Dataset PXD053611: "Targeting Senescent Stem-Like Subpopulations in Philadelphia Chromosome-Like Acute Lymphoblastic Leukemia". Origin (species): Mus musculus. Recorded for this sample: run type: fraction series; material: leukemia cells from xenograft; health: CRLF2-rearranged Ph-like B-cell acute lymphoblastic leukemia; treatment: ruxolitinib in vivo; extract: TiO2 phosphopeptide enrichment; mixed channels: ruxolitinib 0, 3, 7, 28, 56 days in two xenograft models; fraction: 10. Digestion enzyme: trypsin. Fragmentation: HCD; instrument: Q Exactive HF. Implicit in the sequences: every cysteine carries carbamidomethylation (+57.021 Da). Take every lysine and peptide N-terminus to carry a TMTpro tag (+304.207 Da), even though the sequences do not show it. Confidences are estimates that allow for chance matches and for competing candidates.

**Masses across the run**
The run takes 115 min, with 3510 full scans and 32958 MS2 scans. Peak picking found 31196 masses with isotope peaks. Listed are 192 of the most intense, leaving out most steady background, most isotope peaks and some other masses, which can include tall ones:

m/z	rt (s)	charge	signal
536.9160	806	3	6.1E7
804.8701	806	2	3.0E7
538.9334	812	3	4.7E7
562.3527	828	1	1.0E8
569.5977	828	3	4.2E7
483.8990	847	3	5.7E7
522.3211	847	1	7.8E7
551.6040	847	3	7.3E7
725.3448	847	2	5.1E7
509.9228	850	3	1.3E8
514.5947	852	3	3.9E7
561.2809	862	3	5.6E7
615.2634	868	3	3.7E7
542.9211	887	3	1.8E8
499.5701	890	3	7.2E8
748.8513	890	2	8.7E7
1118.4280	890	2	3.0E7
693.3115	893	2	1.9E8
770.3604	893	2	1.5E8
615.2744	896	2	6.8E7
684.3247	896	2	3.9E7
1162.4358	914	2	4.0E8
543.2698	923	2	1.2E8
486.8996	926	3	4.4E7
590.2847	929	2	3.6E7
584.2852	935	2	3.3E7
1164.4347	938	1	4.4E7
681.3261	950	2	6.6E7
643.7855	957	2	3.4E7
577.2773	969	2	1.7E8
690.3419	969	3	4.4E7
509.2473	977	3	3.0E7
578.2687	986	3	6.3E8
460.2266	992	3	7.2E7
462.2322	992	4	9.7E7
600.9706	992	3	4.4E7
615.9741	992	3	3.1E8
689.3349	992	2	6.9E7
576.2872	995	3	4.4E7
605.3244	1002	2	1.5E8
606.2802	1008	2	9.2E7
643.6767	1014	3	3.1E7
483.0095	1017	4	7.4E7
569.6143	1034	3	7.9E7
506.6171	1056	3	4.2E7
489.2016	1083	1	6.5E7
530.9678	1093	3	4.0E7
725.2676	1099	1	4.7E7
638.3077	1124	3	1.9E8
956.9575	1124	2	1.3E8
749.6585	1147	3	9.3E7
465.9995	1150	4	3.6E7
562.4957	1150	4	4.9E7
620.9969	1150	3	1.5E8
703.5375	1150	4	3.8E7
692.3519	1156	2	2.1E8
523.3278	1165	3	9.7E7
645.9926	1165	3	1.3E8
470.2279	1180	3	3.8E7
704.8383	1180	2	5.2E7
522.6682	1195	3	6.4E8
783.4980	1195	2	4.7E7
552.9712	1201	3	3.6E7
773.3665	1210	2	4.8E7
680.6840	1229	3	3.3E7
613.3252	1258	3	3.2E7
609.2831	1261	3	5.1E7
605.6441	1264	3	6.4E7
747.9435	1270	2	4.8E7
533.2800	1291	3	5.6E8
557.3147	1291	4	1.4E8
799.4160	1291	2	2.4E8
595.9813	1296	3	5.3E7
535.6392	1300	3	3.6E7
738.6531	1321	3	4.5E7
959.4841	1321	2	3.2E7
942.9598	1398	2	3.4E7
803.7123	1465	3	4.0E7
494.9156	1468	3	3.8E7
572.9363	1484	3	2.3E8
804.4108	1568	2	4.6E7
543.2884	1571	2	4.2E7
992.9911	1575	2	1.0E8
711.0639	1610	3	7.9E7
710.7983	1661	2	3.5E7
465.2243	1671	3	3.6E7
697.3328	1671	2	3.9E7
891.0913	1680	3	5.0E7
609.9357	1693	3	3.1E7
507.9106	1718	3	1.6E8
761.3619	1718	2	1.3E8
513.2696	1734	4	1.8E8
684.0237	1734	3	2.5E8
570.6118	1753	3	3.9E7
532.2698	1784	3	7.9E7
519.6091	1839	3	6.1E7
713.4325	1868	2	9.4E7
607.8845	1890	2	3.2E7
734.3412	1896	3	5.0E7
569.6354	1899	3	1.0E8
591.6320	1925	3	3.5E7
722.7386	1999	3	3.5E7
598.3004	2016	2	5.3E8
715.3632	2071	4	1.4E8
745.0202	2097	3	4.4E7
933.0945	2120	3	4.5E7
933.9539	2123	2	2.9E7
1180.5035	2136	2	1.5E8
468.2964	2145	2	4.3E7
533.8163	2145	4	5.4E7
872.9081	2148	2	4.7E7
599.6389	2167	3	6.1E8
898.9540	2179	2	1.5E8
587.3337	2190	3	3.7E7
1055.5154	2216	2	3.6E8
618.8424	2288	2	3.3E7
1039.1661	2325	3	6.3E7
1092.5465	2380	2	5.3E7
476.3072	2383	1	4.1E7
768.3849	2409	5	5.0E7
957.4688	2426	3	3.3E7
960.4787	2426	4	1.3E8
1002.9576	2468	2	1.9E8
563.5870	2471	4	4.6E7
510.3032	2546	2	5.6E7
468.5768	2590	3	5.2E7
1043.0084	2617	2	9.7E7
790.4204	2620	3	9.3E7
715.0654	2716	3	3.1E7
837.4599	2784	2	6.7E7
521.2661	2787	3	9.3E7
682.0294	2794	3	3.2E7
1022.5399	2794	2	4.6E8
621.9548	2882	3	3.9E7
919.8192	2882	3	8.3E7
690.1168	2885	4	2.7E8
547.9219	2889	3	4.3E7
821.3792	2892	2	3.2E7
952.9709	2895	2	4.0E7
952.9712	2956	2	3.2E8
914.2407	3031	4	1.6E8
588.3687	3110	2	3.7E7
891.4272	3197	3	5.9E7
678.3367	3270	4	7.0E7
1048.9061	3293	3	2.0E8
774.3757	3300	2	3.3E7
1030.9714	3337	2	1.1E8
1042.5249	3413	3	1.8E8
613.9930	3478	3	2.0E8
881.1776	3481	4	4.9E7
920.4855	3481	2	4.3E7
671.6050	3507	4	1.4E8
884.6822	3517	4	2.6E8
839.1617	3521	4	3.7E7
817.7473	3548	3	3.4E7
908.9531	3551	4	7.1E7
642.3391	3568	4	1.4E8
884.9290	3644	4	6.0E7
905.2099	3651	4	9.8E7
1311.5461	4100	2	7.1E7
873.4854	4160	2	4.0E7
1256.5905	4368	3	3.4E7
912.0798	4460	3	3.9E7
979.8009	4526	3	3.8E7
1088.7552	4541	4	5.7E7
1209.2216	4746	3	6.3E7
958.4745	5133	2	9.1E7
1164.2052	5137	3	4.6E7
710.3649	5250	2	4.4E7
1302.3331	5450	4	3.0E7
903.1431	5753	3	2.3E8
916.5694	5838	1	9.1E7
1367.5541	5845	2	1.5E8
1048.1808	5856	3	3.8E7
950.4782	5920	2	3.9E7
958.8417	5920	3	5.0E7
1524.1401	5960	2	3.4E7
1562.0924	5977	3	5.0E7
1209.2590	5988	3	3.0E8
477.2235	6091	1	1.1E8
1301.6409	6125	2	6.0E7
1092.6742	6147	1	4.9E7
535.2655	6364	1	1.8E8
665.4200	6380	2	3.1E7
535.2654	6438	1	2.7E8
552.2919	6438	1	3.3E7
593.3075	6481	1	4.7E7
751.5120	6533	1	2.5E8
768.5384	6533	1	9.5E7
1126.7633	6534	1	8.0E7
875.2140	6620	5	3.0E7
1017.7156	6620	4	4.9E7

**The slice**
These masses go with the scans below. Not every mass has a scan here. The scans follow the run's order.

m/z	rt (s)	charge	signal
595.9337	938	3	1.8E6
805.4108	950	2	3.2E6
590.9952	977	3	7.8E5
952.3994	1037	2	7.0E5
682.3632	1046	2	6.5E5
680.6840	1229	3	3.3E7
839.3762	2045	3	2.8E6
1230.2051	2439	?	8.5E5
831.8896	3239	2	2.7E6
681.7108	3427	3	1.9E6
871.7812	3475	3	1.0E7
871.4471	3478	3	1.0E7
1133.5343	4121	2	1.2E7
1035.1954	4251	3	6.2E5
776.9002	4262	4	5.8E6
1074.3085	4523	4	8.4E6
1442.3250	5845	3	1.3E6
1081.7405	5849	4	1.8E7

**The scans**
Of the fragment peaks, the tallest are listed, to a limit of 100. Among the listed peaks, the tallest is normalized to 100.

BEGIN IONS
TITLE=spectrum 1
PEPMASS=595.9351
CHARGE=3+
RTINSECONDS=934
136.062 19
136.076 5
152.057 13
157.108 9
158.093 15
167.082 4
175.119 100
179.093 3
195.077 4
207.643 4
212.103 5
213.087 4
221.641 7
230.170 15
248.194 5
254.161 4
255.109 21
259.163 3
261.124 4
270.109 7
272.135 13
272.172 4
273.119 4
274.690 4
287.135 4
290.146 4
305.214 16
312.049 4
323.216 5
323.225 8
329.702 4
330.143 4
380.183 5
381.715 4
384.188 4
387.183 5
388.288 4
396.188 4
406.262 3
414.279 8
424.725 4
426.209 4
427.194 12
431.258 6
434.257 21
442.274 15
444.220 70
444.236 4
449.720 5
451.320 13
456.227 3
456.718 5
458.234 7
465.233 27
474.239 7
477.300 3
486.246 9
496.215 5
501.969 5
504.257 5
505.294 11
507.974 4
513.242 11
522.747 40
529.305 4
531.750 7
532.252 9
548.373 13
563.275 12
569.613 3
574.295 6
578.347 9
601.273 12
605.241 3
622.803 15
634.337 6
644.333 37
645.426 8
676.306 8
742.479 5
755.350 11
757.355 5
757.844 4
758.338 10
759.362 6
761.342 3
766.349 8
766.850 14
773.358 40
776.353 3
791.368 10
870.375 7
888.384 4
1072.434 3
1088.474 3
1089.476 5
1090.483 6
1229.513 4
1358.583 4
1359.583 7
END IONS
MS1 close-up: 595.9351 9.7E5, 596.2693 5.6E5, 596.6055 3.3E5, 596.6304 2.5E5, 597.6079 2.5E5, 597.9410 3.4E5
Shortlist:
- HSDDRPYS(+79.97)PGDR [confident]
Assignments: y(1) = 175.119, y(4) = 444.220, y(9)-H3PO4^2 = 522.747, y(7)-H3PO4 = 773.358, b(3) = 644.333, y(8)-H3PO4^2 = 465.233, intact tag = 305.214, b(8)-H3PO4^2 = 622.803, y(1)-NH3 = 158.093, b(1) = 442.274, y(2)-H2O = 272.135, y(4)-NH3 = 427.194, precursor-H3PO4^3 = 563.275, y(5)-H3PO4 = 513.242, internal DRPY = 532.252, y(1)-H2O = 157.108, y(6)-H3PO4 = 676.306, a(1) = 414.279, b(5)^2 = 458.234, b(1)^2 = 221.641, internal PGD = 270.109, b(4) = 759.362, b(11)-H3PO4^2 = 757.355, b(4)^2 = 380.183, b(5)-NH3^2 = 449.720, immonium Y = 136.076, y(7)-H3PO4^2 = 387.183, internal RP = 254.161, y(2)-NH3 = 273.119, internal PY = 261.124, y(4)-H2O = 426.209, y(2) = 290.146, y(3)-NH3 = 330.143, b(2) = 529.305

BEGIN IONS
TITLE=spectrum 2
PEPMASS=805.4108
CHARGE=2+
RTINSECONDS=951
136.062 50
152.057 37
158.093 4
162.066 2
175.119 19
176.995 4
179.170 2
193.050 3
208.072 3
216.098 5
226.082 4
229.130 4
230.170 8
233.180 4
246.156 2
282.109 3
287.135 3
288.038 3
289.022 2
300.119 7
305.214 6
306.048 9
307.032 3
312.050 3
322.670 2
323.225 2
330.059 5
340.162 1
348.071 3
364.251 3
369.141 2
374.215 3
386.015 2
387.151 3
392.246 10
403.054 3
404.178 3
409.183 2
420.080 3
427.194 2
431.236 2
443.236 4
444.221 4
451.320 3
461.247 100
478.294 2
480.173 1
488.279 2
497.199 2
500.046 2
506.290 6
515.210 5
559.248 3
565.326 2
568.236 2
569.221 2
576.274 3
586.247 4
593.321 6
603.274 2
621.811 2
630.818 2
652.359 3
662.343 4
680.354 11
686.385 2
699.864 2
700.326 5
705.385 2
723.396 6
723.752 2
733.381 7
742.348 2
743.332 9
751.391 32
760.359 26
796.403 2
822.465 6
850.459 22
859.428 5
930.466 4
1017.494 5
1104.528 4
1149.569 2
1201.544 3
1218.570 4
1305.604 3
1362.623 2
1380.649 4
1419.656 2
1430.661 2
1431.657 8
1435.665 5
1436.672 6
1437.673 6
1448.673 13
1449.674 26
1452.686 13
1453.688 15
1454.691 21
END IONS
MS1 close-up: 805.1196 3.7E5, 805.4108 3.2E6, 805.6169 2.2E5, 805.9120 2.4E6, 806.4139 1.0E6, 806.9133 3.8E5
Shortlist:
- SNSSAVPSDSQAR [confident]
Assignments: y(4) = 461.247, b(5) = 751.391, y(7) = 760.359, b(6) = 850.459, y(1) = 175.119, b(4) = 680.354, b(1) = 392.246, y(7)-NH3 = 743.332, b(5)-H2O = 733.381, internal PSD = 300.119, a(5) = 723.396, a(6) = 822.465, intact tag = 305.214, b(2) = 506.290, b(3) = 593.321, internal SQ = 216.098, y(10) = 1017.494, y(8) = 859.428, internal PSDSQ = 515.210, y(1)-NH3 = 158.093, y(11) = 1104.528, y(12) = 1218.570, y(2)-NH3 = 229.130, b(4)-H2O = 662.343, y(4)-NH3 = 444.221, internal PSDSQA = 586.247, y(4)-H2O = 443.236, y(9) = 930.466, a(1) = 364.251, internal PSDS = 387.151, y(3) = 374.215, internal SQA = 287.135, a(4) = 652.359, y(5) = 576.274, y(12)-NH3 = 1201.544, internal PSD-H2O = 282.109, y(5)-NH3 = 559.248, precursor-H2O^2 = 796.403, a(2) = 478.294, y(2) = 246.156, b(9) = 1149.569, a(3) = 565.326, y(7)-H2O = 742.348, b(2)-H2O = 488.279

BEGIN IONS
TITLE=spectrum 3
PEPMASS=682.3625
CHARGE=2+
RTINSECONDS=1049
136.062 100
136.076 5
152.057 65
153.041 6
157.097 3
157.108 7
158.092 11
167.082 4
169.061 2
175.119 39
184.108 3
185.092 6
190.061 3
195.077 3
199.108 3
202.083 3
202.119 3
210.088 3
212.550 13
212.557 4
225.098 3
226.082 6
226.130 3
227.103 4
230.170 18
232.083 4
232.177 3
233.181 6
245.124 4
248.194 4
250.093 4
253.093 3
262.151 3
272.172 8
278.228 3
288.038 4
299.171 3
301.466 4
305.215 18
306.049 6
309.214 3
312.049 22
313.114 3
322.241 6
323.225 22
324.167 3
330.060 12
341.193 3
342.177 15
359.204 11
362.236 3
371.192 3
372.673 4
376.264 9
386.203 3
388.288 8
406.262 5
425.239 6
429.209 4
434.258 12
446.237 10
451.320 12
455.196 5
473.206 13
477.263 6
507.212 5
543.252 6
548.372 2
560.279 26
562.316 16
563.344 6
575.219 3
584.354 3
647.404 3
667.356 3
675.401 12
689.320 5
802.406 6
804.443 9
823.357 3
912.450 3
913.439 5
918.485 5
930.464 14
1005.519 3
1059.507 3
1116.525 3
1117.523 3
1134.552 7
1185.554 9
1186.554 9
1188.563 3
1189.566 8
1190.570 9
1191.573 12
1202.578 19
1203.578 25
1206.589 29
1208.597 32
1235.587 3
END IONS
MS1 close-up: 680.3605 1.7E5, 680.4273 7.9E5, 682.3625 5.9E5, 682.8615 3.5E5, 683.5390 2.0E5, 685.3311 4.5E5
Shortlist:
- EQLENSPSR [confident]
Assignments: y(1) = 175.119, y(5) = 560.279, intact tag = 305.215, b(2) = 562.316, y(3)-NH3 = 342.177, y(8) = 930.464, b(3) = 675.401, b(1) = 434.258, y(3) = 359.204, y(1)-NH3 = 158.092, y(4) = 446.237, b(4) = 804.443, y(1)-H2O = 157.108, y(5)-NH3 = 543.252, y(7) = 802.406, y(6) = 689.320, y(8)-NH3 = 913.439, a(1) = 406.262, b(5) = 918.485, y(4)-NH3 = 429.209, y(2)-NH3 = 245.124, y(8)-H2O = 912.450, a(3) = 647.404, y(2) = 262.151, internal QLE = 371.192, y(3)-H2O = 341.193, b(6) = 1005.519

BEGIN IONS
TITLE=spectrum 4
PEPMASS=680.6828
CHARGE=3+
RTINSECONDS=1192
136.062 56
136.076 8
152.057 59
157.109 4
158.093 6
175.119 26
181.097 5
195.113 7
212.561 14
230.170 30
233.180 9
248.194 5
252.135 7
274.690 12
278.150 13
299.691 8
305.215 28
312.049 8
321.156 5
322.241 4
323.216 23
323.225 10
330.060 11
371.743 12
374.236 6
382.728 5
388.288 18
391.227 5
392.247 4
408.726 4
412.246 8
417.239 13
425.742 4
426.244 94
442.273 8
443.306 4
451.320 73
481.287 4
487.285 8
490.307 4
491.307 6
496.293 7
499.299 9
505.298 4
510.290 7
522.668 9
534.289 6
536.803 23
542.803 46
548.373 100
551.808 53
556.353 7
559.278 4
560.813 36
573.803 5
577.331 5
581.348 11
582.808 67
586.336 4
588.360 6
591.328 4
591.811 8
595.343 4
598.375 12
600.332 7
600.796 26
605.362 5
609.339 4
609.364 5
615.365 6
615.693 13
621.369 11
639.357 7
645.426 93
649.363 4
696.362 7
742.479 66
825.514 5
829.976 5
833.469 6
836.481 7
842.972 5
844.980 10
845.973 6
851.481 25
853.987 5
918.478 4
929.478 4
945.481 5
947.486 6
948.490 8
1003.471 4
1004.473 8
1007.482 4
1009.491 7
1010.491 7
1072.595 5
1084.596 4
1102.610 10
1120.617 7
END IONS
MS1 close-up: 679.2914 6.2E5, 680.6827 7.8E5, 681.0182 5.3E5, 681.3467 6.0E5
Shortlist:
- HRPS(+79.97)SPAT(+79.97)PPPK [tentative]
- HRPSS(+79.97)PAT(+79.97)PPPK [tentative]
The doubt is over which residue is modified.
Assignments (top candidate): y(2) = 548.373, b(5)-H3PO4^2 = 426.244, y(3) = 645.426, y(1) = 451.320, y(4) = 742.479, intact tag = 305.215, b(8)-H3PO4^2 = 600.796, b(5)-H3PO4 = 851.481, y(3)^2 = 323.216, b(2) = 598.375, y(4)^2 = 371.743, y(2)^2 = 274.690, b(2)-NH3 = 581.348, b(2)^2 = 299.691, b(1) = 442.273, b(7)-H3PO4^2 = 510.290, y(5)-H3PO4 = 825.514, b(4)-H3PO4^2 = 382.728, b(7)^2 = 559.278

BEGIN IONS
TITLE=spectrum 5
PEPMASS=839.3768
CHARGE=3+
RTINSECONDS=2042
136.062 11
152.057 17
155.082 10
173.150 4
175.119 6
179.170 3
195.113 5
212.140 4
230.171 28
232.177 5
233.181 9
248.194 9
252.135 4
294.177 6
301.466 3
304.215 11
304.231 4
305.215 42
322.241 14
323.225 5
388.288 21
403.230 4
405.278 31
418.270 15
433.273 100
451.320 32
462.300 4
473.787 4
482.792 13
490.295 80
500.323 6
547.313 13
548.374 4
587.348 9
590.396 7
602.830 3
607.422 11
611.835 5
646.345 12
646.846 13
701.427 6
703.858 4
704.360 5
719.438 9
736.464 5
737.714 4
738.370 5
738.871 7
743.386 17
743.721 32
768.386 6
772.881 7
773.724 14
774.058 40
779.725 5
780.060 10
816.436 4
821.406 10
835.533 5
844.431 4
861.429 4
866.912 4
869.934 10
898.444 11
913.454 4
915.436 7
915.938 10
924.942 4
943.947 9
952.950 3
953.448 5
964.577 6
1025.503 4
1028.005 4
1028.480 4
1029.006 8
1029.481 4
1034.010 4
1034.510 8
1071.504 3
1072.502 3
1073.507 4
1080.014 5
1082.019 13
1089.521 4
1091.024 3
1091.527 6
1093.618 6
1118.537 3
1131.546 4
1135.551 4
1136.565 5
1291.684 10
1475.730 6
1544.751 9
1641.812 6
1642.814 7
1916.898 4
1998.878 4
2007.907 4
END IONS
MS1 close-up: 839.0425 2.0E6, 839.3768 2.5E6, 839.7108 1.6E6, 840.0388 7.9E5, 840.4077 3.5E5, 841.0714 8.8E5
Shortlist: no peptide assigned

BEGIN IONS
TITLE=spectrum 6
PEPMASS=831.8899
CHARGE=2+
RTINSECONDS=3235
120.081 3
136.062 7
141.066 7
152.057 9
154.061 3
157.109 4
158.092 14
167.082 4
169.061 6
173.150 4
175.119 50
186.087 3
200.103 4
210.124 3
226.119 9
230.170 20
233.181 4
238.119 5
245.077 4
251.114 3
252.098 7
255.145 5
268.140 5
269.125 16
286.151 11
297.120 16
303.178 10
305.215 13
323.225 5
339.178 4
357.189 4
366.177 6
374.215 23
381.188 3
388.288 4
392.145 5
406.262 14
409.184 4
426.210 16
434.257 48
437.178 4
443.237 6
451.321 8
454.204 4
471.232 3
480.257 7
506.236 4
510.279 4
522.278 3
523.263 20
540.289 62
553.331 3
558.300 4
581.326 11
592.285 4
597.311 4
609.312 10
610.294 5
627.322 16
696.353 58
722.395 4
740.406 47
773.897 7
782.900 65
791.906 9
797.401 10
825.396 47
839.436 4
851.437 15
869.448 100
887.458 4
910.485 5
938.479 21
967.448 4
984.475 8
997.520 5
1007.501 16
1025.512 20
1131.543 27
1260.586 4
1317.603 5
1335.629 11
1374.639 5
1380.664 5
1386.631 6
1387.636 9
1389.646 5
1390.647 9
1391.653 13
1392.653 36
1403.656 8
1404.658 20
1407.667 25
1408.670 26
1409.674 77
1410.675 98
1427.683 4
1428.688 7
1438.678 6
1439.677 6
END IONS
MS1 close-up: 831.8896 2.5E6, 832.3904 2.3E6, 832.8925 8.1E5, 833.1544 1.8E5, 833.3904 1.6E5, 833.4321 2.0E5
Shortlist:
- EFDELSPS(+79.97)AQR [fairly confident]
Assignments: y(8)-H3PO4 = 869.448, precursor-H3PO4^2 = 782.900, y(5)-H3PO4 = 540.289, b(3) = 696.353, y(1) = 175.119, b(1) = 434.257, b(4) = 825.396, y(7)-H3PO4 = 740.406, y(10)-H3PO4 = 1131.543, y(3) = 374.215, b(5) = 938.479, b(6) = 1025.512, b(6)-H2O = 1007.501, y(6)-H3PO4 = 627.322, y(1)-NH3 = 158.092, a(1) = 406.262, intact tag = 305.215, b(2) = 581.326, y(2)-NH3 = 286.151, y(2) = 303.178, a(4) = 797.401, y(9)-H3PO4 = 984.475, y(4)-H3PO4 = 443.237, a(6) = 997.520, internal FDE = 392.145, a(5) = 910.485, internal AQ = 200.103, y(3)-NH3 = 357.189, internal DE = 245.077, y(1)-H2O = 157.109, a(2) = 553.331, immonium F = 120.081

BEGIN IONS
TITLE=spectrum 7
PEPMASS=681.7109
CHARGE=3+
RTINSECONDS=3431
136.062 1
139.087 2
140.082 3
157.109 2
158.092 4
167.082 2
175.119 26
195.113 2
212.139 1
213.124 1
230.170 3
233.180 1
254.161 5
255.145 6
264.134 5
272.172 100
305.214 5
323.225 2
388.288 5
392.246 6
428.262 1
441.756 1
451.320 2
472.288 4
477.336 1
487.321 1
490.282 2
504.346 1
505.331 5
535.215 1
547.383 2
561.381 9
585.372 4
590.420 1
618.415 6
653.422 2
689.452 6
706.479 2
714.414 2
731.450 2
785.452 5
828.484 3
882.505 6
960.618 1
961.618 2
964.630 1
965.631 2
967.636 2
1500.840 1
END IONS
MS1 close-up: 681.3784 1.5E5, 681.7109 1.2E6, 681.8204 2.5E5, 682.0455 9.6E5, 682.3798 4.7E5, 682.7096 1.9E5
Shortlist:
- SILAKPSSS(+79.97)PDPR [leaning]
- SILAKPSS(+79.97)SPDPR [doubtful]
The doubt is over which residue is modified.
Assignments (top candidate): y(2) = 272.172, y(1) = 175.119, b(5)^2 = 561.381, b(3) = 618.415, b(4) = 689.452, y(2)-NH3 = 255.145, b(1) = 392.246, intact tag = 305.214, y(2)-H2O = 254.161, b(2) = 505.331, y(1)-NH3 = 158.092, b(7)^2 = 653.422, b(9)-H3PO4^2 = 731.450, y(1)-H2O = 157.109, internal AK = 504.346, a(2) = 477.336, b(2)-H2O = 487.321, a(3) = 590.420

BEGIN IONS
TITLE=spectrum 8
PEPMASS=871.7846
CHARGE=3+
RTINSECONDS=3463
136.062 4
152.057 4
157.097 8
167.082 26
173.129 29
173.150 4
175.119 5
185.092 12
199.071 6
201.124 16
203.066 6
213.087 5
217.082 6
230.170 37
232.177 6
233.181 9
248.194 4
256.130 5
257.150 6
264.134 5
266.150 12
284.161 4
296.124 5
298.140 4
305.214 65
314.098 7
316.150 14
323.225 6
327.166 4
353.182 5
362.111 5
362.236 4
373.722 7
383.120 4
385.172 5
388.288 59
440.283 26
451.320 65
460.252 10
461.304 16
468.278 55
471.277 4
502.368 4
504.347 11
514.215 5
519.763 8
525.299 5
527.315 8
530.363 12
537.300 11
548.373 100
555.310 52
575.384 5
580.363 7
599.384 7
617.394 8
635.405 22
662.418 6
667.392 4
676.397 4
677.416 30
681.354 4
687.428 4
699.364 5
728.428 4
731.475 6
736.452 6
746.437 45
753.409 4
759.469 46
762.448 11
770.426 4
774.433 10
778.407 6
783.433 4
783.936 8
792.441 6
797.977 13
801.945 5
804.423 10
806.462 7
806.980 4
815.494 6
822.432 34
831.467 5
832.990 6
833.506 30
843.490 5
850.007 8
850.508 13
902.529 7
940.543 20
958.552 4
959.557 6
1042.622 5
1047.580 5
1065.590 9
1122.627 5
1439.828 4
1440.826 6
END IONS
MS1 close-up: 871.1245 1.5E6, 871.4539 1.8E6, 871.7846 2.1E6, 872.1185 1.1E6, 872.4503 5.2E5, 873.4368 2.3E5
Shortlist:
- YSPTS(+79.97)PKYS(+79.97)PTSPK as its M+1 isotope [fairly confident]
Assignments: y(2) = 548.373, y(1) = 451.320, intact tag = 305.214, b(1) = 468.278, b(2) = 555.310, b(5)-H3PO4 = 822.432, y(5) = 833.506, a(1) = 440.283, y(3) = 635.405, y(9)-H3PO4^2 = 797.977, y(2)-H2O = 530.363, b(2)-H2O = 537.300, y(7)-H3PO4 = 1065.590, y(3)-H2O = 617.394, a(2) = 527.315, y(6)-H3PO4 = 902.529, y(5)-H2O = 815.494, y(4) = 736.452, b(7)-H3PO4^2 = 676.397, b(4) = 753.409

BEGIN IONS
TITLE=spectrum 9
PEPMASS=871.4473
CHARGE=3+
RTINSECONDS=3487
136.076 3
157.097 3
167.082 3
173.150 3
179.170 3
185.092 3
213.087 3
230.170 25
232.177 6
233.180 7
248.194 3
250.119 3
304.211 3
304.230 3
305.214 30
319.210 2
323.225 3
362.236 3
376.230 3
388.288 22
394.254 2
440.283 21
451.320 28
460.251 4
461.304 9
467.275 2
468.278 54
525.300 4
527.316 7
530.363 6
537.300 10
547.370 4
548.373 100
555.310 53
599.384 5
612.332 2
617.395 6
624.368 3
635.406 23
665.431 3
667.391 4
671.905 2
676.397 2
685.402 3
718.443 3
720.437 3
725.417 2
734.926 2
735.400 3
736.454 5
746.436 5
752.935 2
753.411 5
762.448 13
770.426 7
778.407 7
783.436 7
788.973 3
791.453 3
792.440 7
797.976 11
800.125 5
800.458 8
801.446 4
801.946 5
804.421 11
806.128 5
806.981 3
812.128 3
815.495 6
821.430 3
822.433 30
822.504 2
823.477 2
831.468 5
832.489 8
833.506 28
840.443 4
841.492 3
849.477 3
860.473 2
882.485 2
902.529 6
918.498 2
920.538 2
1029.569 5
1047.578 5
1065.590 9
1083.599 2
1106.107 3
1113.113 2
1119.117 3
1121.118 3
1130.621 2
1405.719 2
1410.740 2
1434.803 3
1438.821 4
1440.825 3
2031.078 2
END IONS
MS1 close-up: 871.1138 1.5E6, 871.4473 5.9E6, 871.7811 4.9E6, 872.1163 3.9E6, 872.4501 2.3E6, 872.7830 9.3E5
Shortlist:
- YSPTS(+79.97)PKYS(+79.97)PTSPK [fairly confident]
Assignments: y(2) = 548.373, b(1) = 468.278, b(2) = 555.310, b(5)-H3PO4 = 822.433, intact tag = 305.214, y(1) = 451.320, y(5) = 833.506, y(3) = 635.406, a(1) = 440.283, y(9)-H3PO4^2 = 797.976, b(2)-H2O = 537.300, y(7)-H3PO4 = 1065.590, a(2) = 527.316, y(6)-H3PO4 = 902.529, y(2)-H2O = 530.363, y(3)-H2O = 617.395, y(5)-H2O = 815.495, y(4) = 736.454, b(4) = 753.411, a(3) = 624.368, y(4)-H2O = 718.443, internal SP = 185.092, internal SP-H2O = 167.082, b(4)-H2O = 735.400, immonium Y = 136.076, internal SP-CO = 157.097, b(7)-H3PO4^2 = 676.397, a(4) = 725.417

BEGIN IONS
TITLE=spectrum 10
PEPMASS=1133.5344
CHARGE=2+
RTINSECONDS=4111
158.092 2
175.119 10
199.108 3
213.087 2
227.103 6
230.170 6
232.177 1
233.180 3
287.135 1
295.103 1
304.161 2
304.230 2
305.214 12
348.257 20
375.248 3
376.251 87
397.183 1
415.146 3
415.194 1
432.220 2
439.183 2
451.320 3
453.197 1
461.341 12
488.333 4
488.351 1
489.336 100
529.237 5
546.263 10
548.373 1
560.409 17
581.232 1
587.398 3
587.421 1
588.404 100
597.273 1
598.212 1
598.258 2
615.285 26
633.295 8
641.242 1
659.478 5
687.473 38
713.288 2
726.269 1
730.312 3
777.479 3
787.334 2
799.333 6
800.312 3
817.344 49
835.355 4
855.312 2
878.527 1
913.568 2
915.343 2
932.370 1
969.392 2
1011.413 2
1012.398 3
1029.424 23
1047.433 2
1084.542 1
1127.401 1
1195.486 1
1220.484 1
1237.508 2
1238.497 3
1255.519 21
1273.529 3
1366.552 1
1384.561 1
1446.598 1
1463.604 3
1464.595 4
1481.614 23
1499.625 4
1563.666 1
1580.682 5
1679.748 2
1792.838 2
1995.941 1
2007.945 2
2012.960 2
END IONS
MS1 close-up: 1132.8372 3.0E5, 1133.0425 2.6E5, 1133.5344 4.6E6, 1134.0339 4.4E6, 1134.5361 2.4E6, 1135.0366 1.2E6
Shortlist:
- ALVVPEPEPDSDS(+79.97)NQER [leaning]
- ALVVPEPEPDS(+79.97)DSNQER [doubtful]
The doubt is over which residue is modified.
Assignments (top candidate): b(2) = 489.336, b(3) = 588.404, b(1) = 376.251, y(7)-H3PO4 = 817.344, b(4) = 687.473, y(5)-H3PO4 = 615.285, y(13)-H3PO4 = 1481.614, y(9)-H3PO4 = 1029.424, y(11)-H3PO4 = 1255.519, a(1) = 348.257, a(3) = 560.409, intact tag = 305.214, a(2) = 461.341, y(4) = 546.263, y(1) = 175.119, internal PE = 227.103, a(4) = 659.478, y(14)-H3PO4 = 1580.682, y(4)-NH3 = 529.237, y(6)-H3PO4 = 730.312, internal PE-CO = 199.108, internal PDSD = 415.146, y(2) = 304.161, y(1)-NH3 = 158.092, y(3) = 432.220, b(6) = 913.568, y(15)-H3PO4 = 1679.748, internal PD = 213.087, y(16)-H3PO4 = 1792.838, internal PEPD = 439.183, y(8)-H3PO4 = 932.370, precursor-H3PO4^2 = 1084.542, y(9) = 1127.401, internal PEPDSD = 641.242, internal PEPE = 453.197, y(12)-H3PO4 = 1384.561, y(3)-NH3 = 415.194, y(2)-NH3 = 287.135

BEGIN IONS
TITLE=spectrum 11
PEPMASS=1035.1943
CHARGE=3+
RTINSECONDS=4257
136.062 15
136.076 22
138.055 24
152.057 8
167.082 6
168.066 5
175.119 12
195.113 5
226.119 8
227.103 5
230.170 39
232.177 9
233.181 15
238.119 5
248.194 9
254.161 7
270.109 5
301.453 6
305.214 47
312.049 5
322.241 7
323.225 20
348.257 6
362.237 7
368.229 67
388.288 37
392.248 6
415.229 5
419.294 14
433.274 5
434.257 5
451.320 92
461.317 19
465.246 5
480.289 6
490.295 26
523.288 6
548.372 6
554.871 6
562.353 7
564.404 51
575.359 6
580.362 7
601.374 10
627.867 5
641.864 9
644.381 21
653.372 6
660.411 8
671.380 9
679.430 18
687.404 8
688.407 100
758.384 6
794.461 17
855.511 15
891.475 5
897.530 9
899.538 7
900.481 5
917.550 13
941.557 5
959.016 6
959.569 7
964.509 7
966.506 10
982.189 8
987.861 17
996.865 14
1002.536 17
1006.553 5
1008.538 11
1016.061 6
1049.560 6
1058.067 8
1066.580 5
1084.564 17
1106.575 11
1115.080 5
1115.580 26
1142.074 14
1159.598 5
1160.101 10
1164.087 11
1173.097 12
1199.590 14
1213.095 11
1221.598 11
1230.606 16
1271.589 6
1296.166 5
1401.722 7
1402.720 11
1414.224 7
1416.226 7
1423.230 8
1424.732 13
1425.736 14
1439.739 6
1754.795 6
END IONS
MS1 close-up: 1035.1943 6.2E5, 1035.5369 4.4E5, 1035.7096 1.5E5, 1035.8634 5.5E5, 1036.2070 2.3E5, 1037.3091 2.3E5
Shortlist:
- RGTSPRPPEGGLGYS(+79.97)QLGDDDLK [fairly confident]
Assignments: b(4)-H2O = 688.407, y(1) = 451.320, y(2) = 564.404, intact tag = 305.214, immonium Y = 136.076, b(1) = 461.317, y(3) = 679.430, precursor-H3PO4^3 = 1002.536, y(4) = 794.461, y(19)^2 = 1199.590, b(21)-H3PO4^2 = 1221.598, b(19)-H3PO4^2 = 1106.575, b(20)-H3PO4^2 = 1164.087, y(6) = 966.506, b(3)-H2O = 601.374, b(9)^2 = 641.864, b(6) = 959.569, y(10)-H3PO4 = 1439.739, b(6)^2 = 480.289, y(5)-H2O = 891.475, b(6)-H2O = 941.557

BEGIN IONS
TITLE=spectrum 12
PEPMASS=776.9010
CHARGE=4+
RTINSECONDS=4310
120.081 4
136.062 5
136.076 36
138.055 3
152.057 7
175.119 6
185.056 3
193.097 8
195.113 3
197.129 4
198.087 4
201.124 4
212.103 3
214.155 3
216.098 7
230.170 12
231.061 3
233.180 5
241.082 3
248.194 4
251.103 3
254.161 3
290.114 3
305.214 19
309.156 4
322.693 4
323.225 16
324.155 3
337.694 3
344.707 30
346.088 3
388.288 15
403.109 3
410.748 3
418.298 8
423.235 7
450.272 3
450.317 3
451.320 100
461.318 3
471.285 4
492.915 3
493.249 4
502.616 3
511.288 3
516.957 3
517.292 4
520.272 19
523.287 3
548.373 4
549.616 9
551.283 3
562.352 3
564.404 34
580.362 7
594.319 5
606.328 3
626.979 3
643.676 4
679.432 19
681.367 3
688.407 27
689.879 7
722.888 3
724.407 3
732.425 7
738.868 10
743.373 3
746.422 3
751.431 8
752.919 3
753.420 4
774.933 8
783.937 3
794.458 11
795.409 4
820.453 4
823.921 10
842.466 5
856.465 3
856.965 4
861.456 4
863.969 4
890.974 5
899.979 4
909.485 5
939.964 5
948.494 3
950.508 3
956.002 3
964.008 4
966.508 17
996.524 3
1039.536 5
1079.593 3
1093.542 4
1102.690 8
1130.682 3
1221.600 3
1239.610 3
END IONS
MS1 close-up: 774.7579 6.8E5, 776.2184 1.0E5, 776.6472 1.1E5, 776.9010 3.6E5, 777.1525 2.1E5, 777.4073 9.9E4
Shortlist:
- RGTS(+79.97)PRPPEGGLGYSQLGDDDLK as its M+1 isotope [fairly confident]
- RGT(+79.97)SPRPPEGGLGYSQLGDDDLK as its M+1 isotope [doubtful]
The doubt is over which residue is modified.
Assignments (top candidate): y(1) = 451.320, immonium Y = 136.076, y(2) = 564.404, b(4)-H3PO4^2 = 344.707, b(4)-H3PO4 = 688.407, b(6)^2 = 520.272, y(3) = 679.432, intact tag = 305.214, y(6) = 966.508, y(4) = 794.458, b(11)^2 = 738.868, b(13)^2 = 823.921, b(13)^3 = 549.616, b(13)-H3PO4^2 = 774.933, internal SQ = 216.098, b(11)-H3PO4^2 = 689.879, y(5) = 909.485, b(6) = 1039.536, b(15)-H2O^2 = 939.964, b(12)^2 = 795.409, b(11)^3 13C = 493.249, b(15)-H3PO4^2 = 899.979, b(16)-H3PO4^2 = 964.008, b(14)-H3PO4^2 13C = 856.965, internal SQ-H2O = 198.087, b(6)-H3PO4^2 = 471.285, internal DD = 231.061, internal DDD = 346.088, internal PP = 195.113, internal PPEGGL = 551.283, internal PPE = 324.155, b(14)-H3PO4^2 = 856.465, internal GDDD = 403.109, b(11)^3 = 492.915, y(6)-H2O = 948.494, y(7) = 1079.593, b(1) = 461.318, internal YS = 251.103, b(12)-H3PO4^2 = 746.422, b(21)-H3PO4^2 = 1221.600, internal PR = 254.161

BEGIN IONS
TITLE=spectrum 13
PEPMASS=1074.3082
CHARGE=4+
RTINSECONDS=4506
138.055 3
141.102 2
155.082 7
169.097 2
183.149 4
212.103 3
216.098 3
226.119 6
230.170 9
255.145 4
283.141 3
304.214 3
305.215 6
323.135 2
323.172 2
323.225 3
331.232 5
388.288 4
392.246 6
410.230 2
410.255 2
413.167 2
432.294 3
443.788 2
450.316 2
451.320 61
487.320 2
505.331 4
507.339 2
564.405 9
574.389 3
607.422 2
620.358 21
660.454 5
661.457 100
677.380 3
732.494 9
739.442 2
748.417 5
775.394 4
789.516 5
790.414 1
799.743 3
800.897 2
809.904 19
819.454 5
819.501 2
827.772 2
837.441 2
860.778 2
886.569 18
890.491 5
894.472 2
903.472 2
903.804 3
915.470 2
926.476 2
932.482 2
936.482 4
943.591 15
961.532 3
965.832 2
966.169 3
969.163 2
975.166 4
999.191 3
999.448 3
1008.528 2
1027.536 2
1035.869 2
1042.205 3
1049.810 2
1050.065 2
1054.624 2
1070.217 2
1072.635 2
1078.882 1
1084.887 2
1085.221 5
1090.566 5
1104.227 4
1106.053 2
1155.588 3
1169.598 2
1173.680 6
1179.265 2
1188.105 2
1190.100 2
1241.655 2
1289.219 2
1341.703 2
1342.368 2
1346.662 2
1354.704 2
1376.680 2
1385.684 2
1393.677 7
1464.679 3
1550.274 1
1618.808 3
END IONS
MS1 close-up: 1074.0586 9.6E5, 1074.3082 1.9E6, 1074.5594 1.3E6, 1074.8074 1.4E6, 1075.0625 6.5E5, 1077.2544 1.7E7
Shortlist:
- SLDGAAAAESTDRS(+79.97)PRPTSAPAIAQSQVTEGPGAPIK as its M+1 isotope [confident]
Assignments: y(3) = 661.457, y(1) = 451.320, b(3) = 620.358, b(14)-H3PO4^2 = 809.904, y(6) = 886.569, y(7) = 943.591, y(2) = 564.405, y(4) = 732.494, internal GP = 155.082, b(12) = 1393.677, internal PGA = 226.119, b(1) = 392.246, intact tag = 305.215, y(9) = 1173.680, y(5) = 789.516, b(7) = 890.491, y(3)^2 = 331.232, b(6) = 819.454, b(9) = 1090.566, b(5) = 748.417, b(2) = 505.331, b(13)^2 = 775.394, b(16)-H3PO4^2 = 936.482, internal GPGA = 283.141, b(4) = 677.380, internal GPG = 212.103, internal QS = 216.098, b(8) = 961.532, b(14)-H3PO4 = 1618.808, y(8) = 1072.635, internal AP = 169.097, internal AP-CO = 141.102, y(6)^2 = 443.788, internal PGAP = 323.172, b(2)-H2O = 487.320, y(23)^2 = 1289.219, y(8)-H2O = 1054.624, b(25)-H3PO4^2 = 1354.704

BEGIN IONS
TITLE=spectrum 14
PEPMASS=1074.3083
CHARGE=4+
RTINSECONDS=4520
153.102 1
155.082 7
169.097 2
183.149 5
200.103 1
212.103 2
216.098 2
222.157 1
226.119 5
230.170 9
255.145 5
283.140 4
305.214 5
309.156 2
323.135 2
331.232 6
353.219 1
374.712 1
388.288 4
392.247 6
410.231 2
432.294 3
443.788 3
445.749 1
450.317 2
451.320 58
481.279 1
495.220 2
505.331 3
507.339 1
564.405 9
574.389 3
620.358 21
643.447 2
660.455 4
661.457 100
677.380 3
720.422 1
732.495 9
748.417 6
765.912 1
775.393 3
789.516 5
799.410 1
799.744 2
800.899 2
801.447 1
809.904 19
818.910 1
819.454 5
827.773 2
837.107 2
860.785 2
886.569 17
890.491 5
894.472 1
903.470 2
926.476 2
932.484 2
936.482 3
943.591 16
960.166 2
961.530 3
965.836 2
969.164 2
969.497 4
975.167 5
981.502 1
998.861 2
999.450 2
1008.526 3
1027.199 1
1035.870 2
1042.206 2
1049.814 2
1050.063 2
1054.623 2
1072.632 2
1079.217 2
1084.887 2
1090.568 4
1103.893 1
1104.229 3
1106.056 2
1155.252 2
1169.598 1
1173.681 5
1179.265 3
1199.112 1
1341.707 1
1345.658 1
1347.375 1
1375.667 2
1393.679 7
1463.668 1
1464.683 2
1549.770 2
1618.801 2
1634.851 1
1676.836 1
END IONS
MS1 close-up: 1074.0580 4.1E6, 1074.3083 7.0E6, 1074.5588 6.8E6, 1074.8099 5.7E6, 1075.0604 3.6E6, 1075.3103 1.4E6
Shortlist:
- SLDGAAAAESTDRS(+79.97)PRPTSAPAIAQSQVTEGPGAPIK as its M+1 isotope [fairly confident]
Assignments: y(3) = 661.457, y(1) = 451.320, b(3) = 620.358, b(14)-H3PO4^2 = 809.904, y(6) = 886.569, y(7) = 943.591, y(4) = 732.495, y(2) = 564.405, internal GP = 155.082, b(12) = 1393.679, b(1) = 392.247, y(3)^2 = 331.232, b(5) = 748.417, y(5) = 789.516, intact tag = 305.214, internal PGA = 226.119, y(9) = 1173.681, b(7) = 890.491, b(6) = 819.454, b(9) = 1090.568, internal GPGA = 283.140, b(13)^2 = 775.393, b(2) = 505.331, b(16)-H3PO4^2 = 936.482, b(8) = 961.530, b(4) = 677.380, y(6)^2 = 443.788, internal GPG = 212.103, internal QS = 216.098, y(8)-H2O = 1054.623, b(14)-H3PO4 = 1618.801, y(8) = 1072.632, internal AP = 169.097, b(12)-H2O = 1375.667, b(13) = 1549.770, y(3)-H2O = 643.447, internal AQ = 200.103, a(5) = 720.422, internal PAIAQ = 481.279, internal APAI = 353.219, b(6)-H2O = 801.447

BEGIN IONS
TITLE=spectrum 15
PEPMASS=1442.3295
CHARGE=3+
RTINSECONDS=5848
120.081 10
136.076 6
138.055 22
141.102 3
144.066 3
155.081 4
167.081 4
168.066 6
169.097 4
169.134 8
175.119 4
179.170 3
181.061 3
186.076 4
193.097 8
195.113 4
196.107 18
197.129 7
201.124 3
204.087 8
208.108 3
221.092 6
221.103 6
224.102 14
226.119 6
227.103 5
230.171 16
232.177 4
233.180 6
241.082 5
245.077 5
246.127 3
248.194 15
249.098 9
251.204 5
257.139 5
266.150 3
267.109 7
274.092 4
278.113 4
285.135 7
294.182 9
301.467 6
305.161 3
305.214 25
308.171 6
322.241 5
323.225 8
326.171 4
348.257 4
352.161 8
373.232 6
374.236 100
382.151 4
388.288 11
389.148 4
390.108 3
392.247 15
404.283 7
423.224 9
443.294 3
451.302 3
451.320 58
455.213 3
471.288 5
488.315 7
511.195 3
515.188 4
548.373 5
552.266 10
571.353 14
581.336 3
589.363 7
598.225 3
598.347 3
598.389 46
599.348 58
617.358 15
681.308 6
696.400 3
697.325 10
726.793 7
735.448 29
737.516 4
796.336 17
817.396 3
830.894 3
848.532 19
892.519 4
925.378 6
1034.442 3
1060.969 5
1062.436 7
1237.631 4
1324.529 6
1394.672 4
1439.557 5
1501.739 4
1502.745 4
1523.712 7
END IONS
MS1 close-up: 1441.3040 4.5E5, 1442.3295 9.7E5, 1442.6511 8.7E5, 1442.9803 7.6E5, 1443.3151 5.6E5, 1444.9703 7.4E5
Shortlist:
- S(+79.97)PQPPVEEEDEHFDDTVVCLDTYNCDLHFK as its M+1 isotope [fairly confident]
Assignments: b(3)-H3PO4 = 599.348, y(1) = 451.320, y(2) = 598.389, y(3) = 735.448, intact tag = 305.214, y(4) = 848.532, b(3) = 697.325, immonium F = 120.081, internal PPVEE = 552.266, internal PPV = 294.182, internal PPVE = 423.224, b(11)-H3PO4 = 1523.712, internal PPVEEE = 681.308, immonium Y = 136.076, b(2)-H3PO4 = 471.288, y(9) 13C = 1502.745, internal PVE = 326.171, y(7) = 1237.631, y(9) = 1501.739, internal CLD = 389.148, b(10)-H3PO4 = 1394.672, internal HFDD = 515.188, b(6)-H3PO4 = 892.519, internal NCD = 390.108, b(12)-H3PO4^2 = 830.894, internal PVEE = 455.213, b(4)-H3PO4 = 696.400

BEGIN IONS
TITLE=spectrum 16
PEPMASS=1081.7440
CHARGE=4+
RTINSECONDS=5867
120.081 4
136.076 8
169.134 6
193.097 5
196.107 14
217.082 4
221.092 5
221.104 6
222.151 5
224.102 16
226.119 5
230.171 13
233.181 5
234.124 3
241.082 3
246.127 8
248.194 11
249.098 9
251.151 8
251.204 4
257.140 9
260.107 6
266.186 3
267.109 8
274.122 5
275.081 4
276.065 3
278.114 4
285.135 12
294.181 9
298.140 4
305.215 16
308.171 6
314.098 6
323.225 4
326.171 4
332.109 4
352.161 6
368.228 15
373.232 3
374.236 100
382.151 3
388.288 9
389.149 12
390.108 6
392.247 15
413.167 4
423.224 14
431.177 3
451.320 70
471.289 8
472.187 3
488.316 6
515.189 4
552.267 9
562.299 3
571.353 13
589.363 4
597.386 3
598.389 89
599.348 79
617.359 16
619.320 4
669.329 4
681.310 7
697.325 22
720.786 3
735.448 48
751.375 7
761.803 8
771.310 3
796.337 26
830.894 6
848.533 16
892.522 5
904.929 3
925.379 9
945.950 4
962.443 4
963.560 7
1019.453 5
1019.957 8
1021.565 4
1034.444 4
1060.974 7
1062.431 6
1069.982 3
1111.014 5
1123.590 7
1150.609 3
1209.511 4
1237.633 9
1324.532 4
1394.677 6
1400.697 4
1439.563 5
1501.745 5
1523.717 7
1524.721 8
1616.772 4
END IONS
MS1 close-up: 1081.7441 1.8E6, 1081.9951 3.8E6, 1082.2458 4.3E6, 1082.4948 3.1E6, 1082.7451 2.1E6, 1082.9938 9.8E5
Shortlist:
- S(+79.97)PQPPVEEEDEHFDDTVVCLDTYNCDLHFK [confident]
Assignments: y(2) = 598.389, b(3)-H3PO4 = 599.348, y(1) = 451.320, y(3) = 735.448, b(3) = 697.325, y(4) = 848.533, intact tag = 305.215, y(3)^2 = 368.228, internal PPVE = 423.224, internal HF = 285.135, internal CLD = 389.149, internal HF-CO = 257.140, y(7) = 1237.633, internal EH-H2O = 249.098, internal PPVEE = 552.267, internal PPV = 294.181, internal LH = 251.151, internal CL-CO = 246.127, b(15)-H3PO4^2 13C = 1019.957, b(2)-H3PO4 = 471.289, immonium Y = 136.076, b(11)-H3PO4 13C = 1524.721, internal EH = 267.109, y(9)^2 = 751.375, b(11)-H3PO4 = 1523.717, internal PPVEEE = 681.310, y(6) = 1123.590, y(5) = 963.560, b(10)-H3PO4 = 1394.677, internal NCD = 390.108, internal VC = 260.107, internal DDT-H2O = 314.098, b(12)-H3PO4^2 = 830.894, b(6)-H3PO4 = 892.522, b(15)-H3PO4^2 = 1019.453, internal PQ = 226.119, y(9) = 1501.745, internal CL = 274.122, b(7)-H3PO4 = 1021.565, internal HFDD = 515.189, internal DT = 217.082, internal YN = 278.114, a(3) = 669.329, y(10) = 1616.772, y(7)^2 = 619.320, y(8) = 1400.697, immonium F = 120.081, internal NC = 275.081, internal DDT = 332.109, internal PVE = 326.171, b(8)-H3PO4 = 1150.609, b(16)-H3PO4^2 = 1069.982, y(6)^2 = 562.299, internal DDTV = 431.177, internal CD = 276.065

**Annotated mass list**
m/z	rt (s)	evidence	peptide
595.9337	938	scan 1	HSDDRPYS(+79.97)PGDR
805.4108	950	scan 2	SNSSAVPSDSQAR
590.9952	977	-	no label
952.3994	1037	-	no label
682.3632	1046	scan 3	EQLENSPSR
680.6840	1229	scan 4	HRPS(+79.97)SPAT(+79.97)PPPK (site uncertain)
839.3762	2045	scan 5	no label
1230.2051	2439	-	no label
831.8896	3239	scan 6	EFDELSPS(+79.97)AQR
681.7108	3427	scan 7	SILAKPSSS(+79.97)PDPR (site uncertain)
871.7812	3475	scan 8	YSPTS(+79.97)PKYS(+79.97)PTSPK as its M+1 isotope
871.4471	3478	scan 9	YSPTS(+79.97)PKYS(+79.97)PTSPK
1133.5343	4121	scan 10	ALVVPEPEPDSDS(+79.97)NQER (site uncertain)
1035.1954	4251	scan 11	RGTSPRPPEGGLGYS(+79.97)QLGDDDLK
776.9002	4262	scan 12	RGTS(+79.97)PRPPEGGLGYSQLGDDDLK as its M+1 isotope (site uncertain)
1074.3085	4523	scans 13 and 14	SLDGAAAAESTDRS(+79.97)PRPTSAPAIAQSQVTEGPGAPIK as its M+1 isotope
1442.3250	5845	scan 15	S(+79.97)PQPPVEEEDEHFDDTVVCLDTYNCDLHFK as its M+1 isotope
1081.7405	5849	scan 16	S(+79.97)PQPPVEEEDEHFDDTVVCLDTYNCDLHFK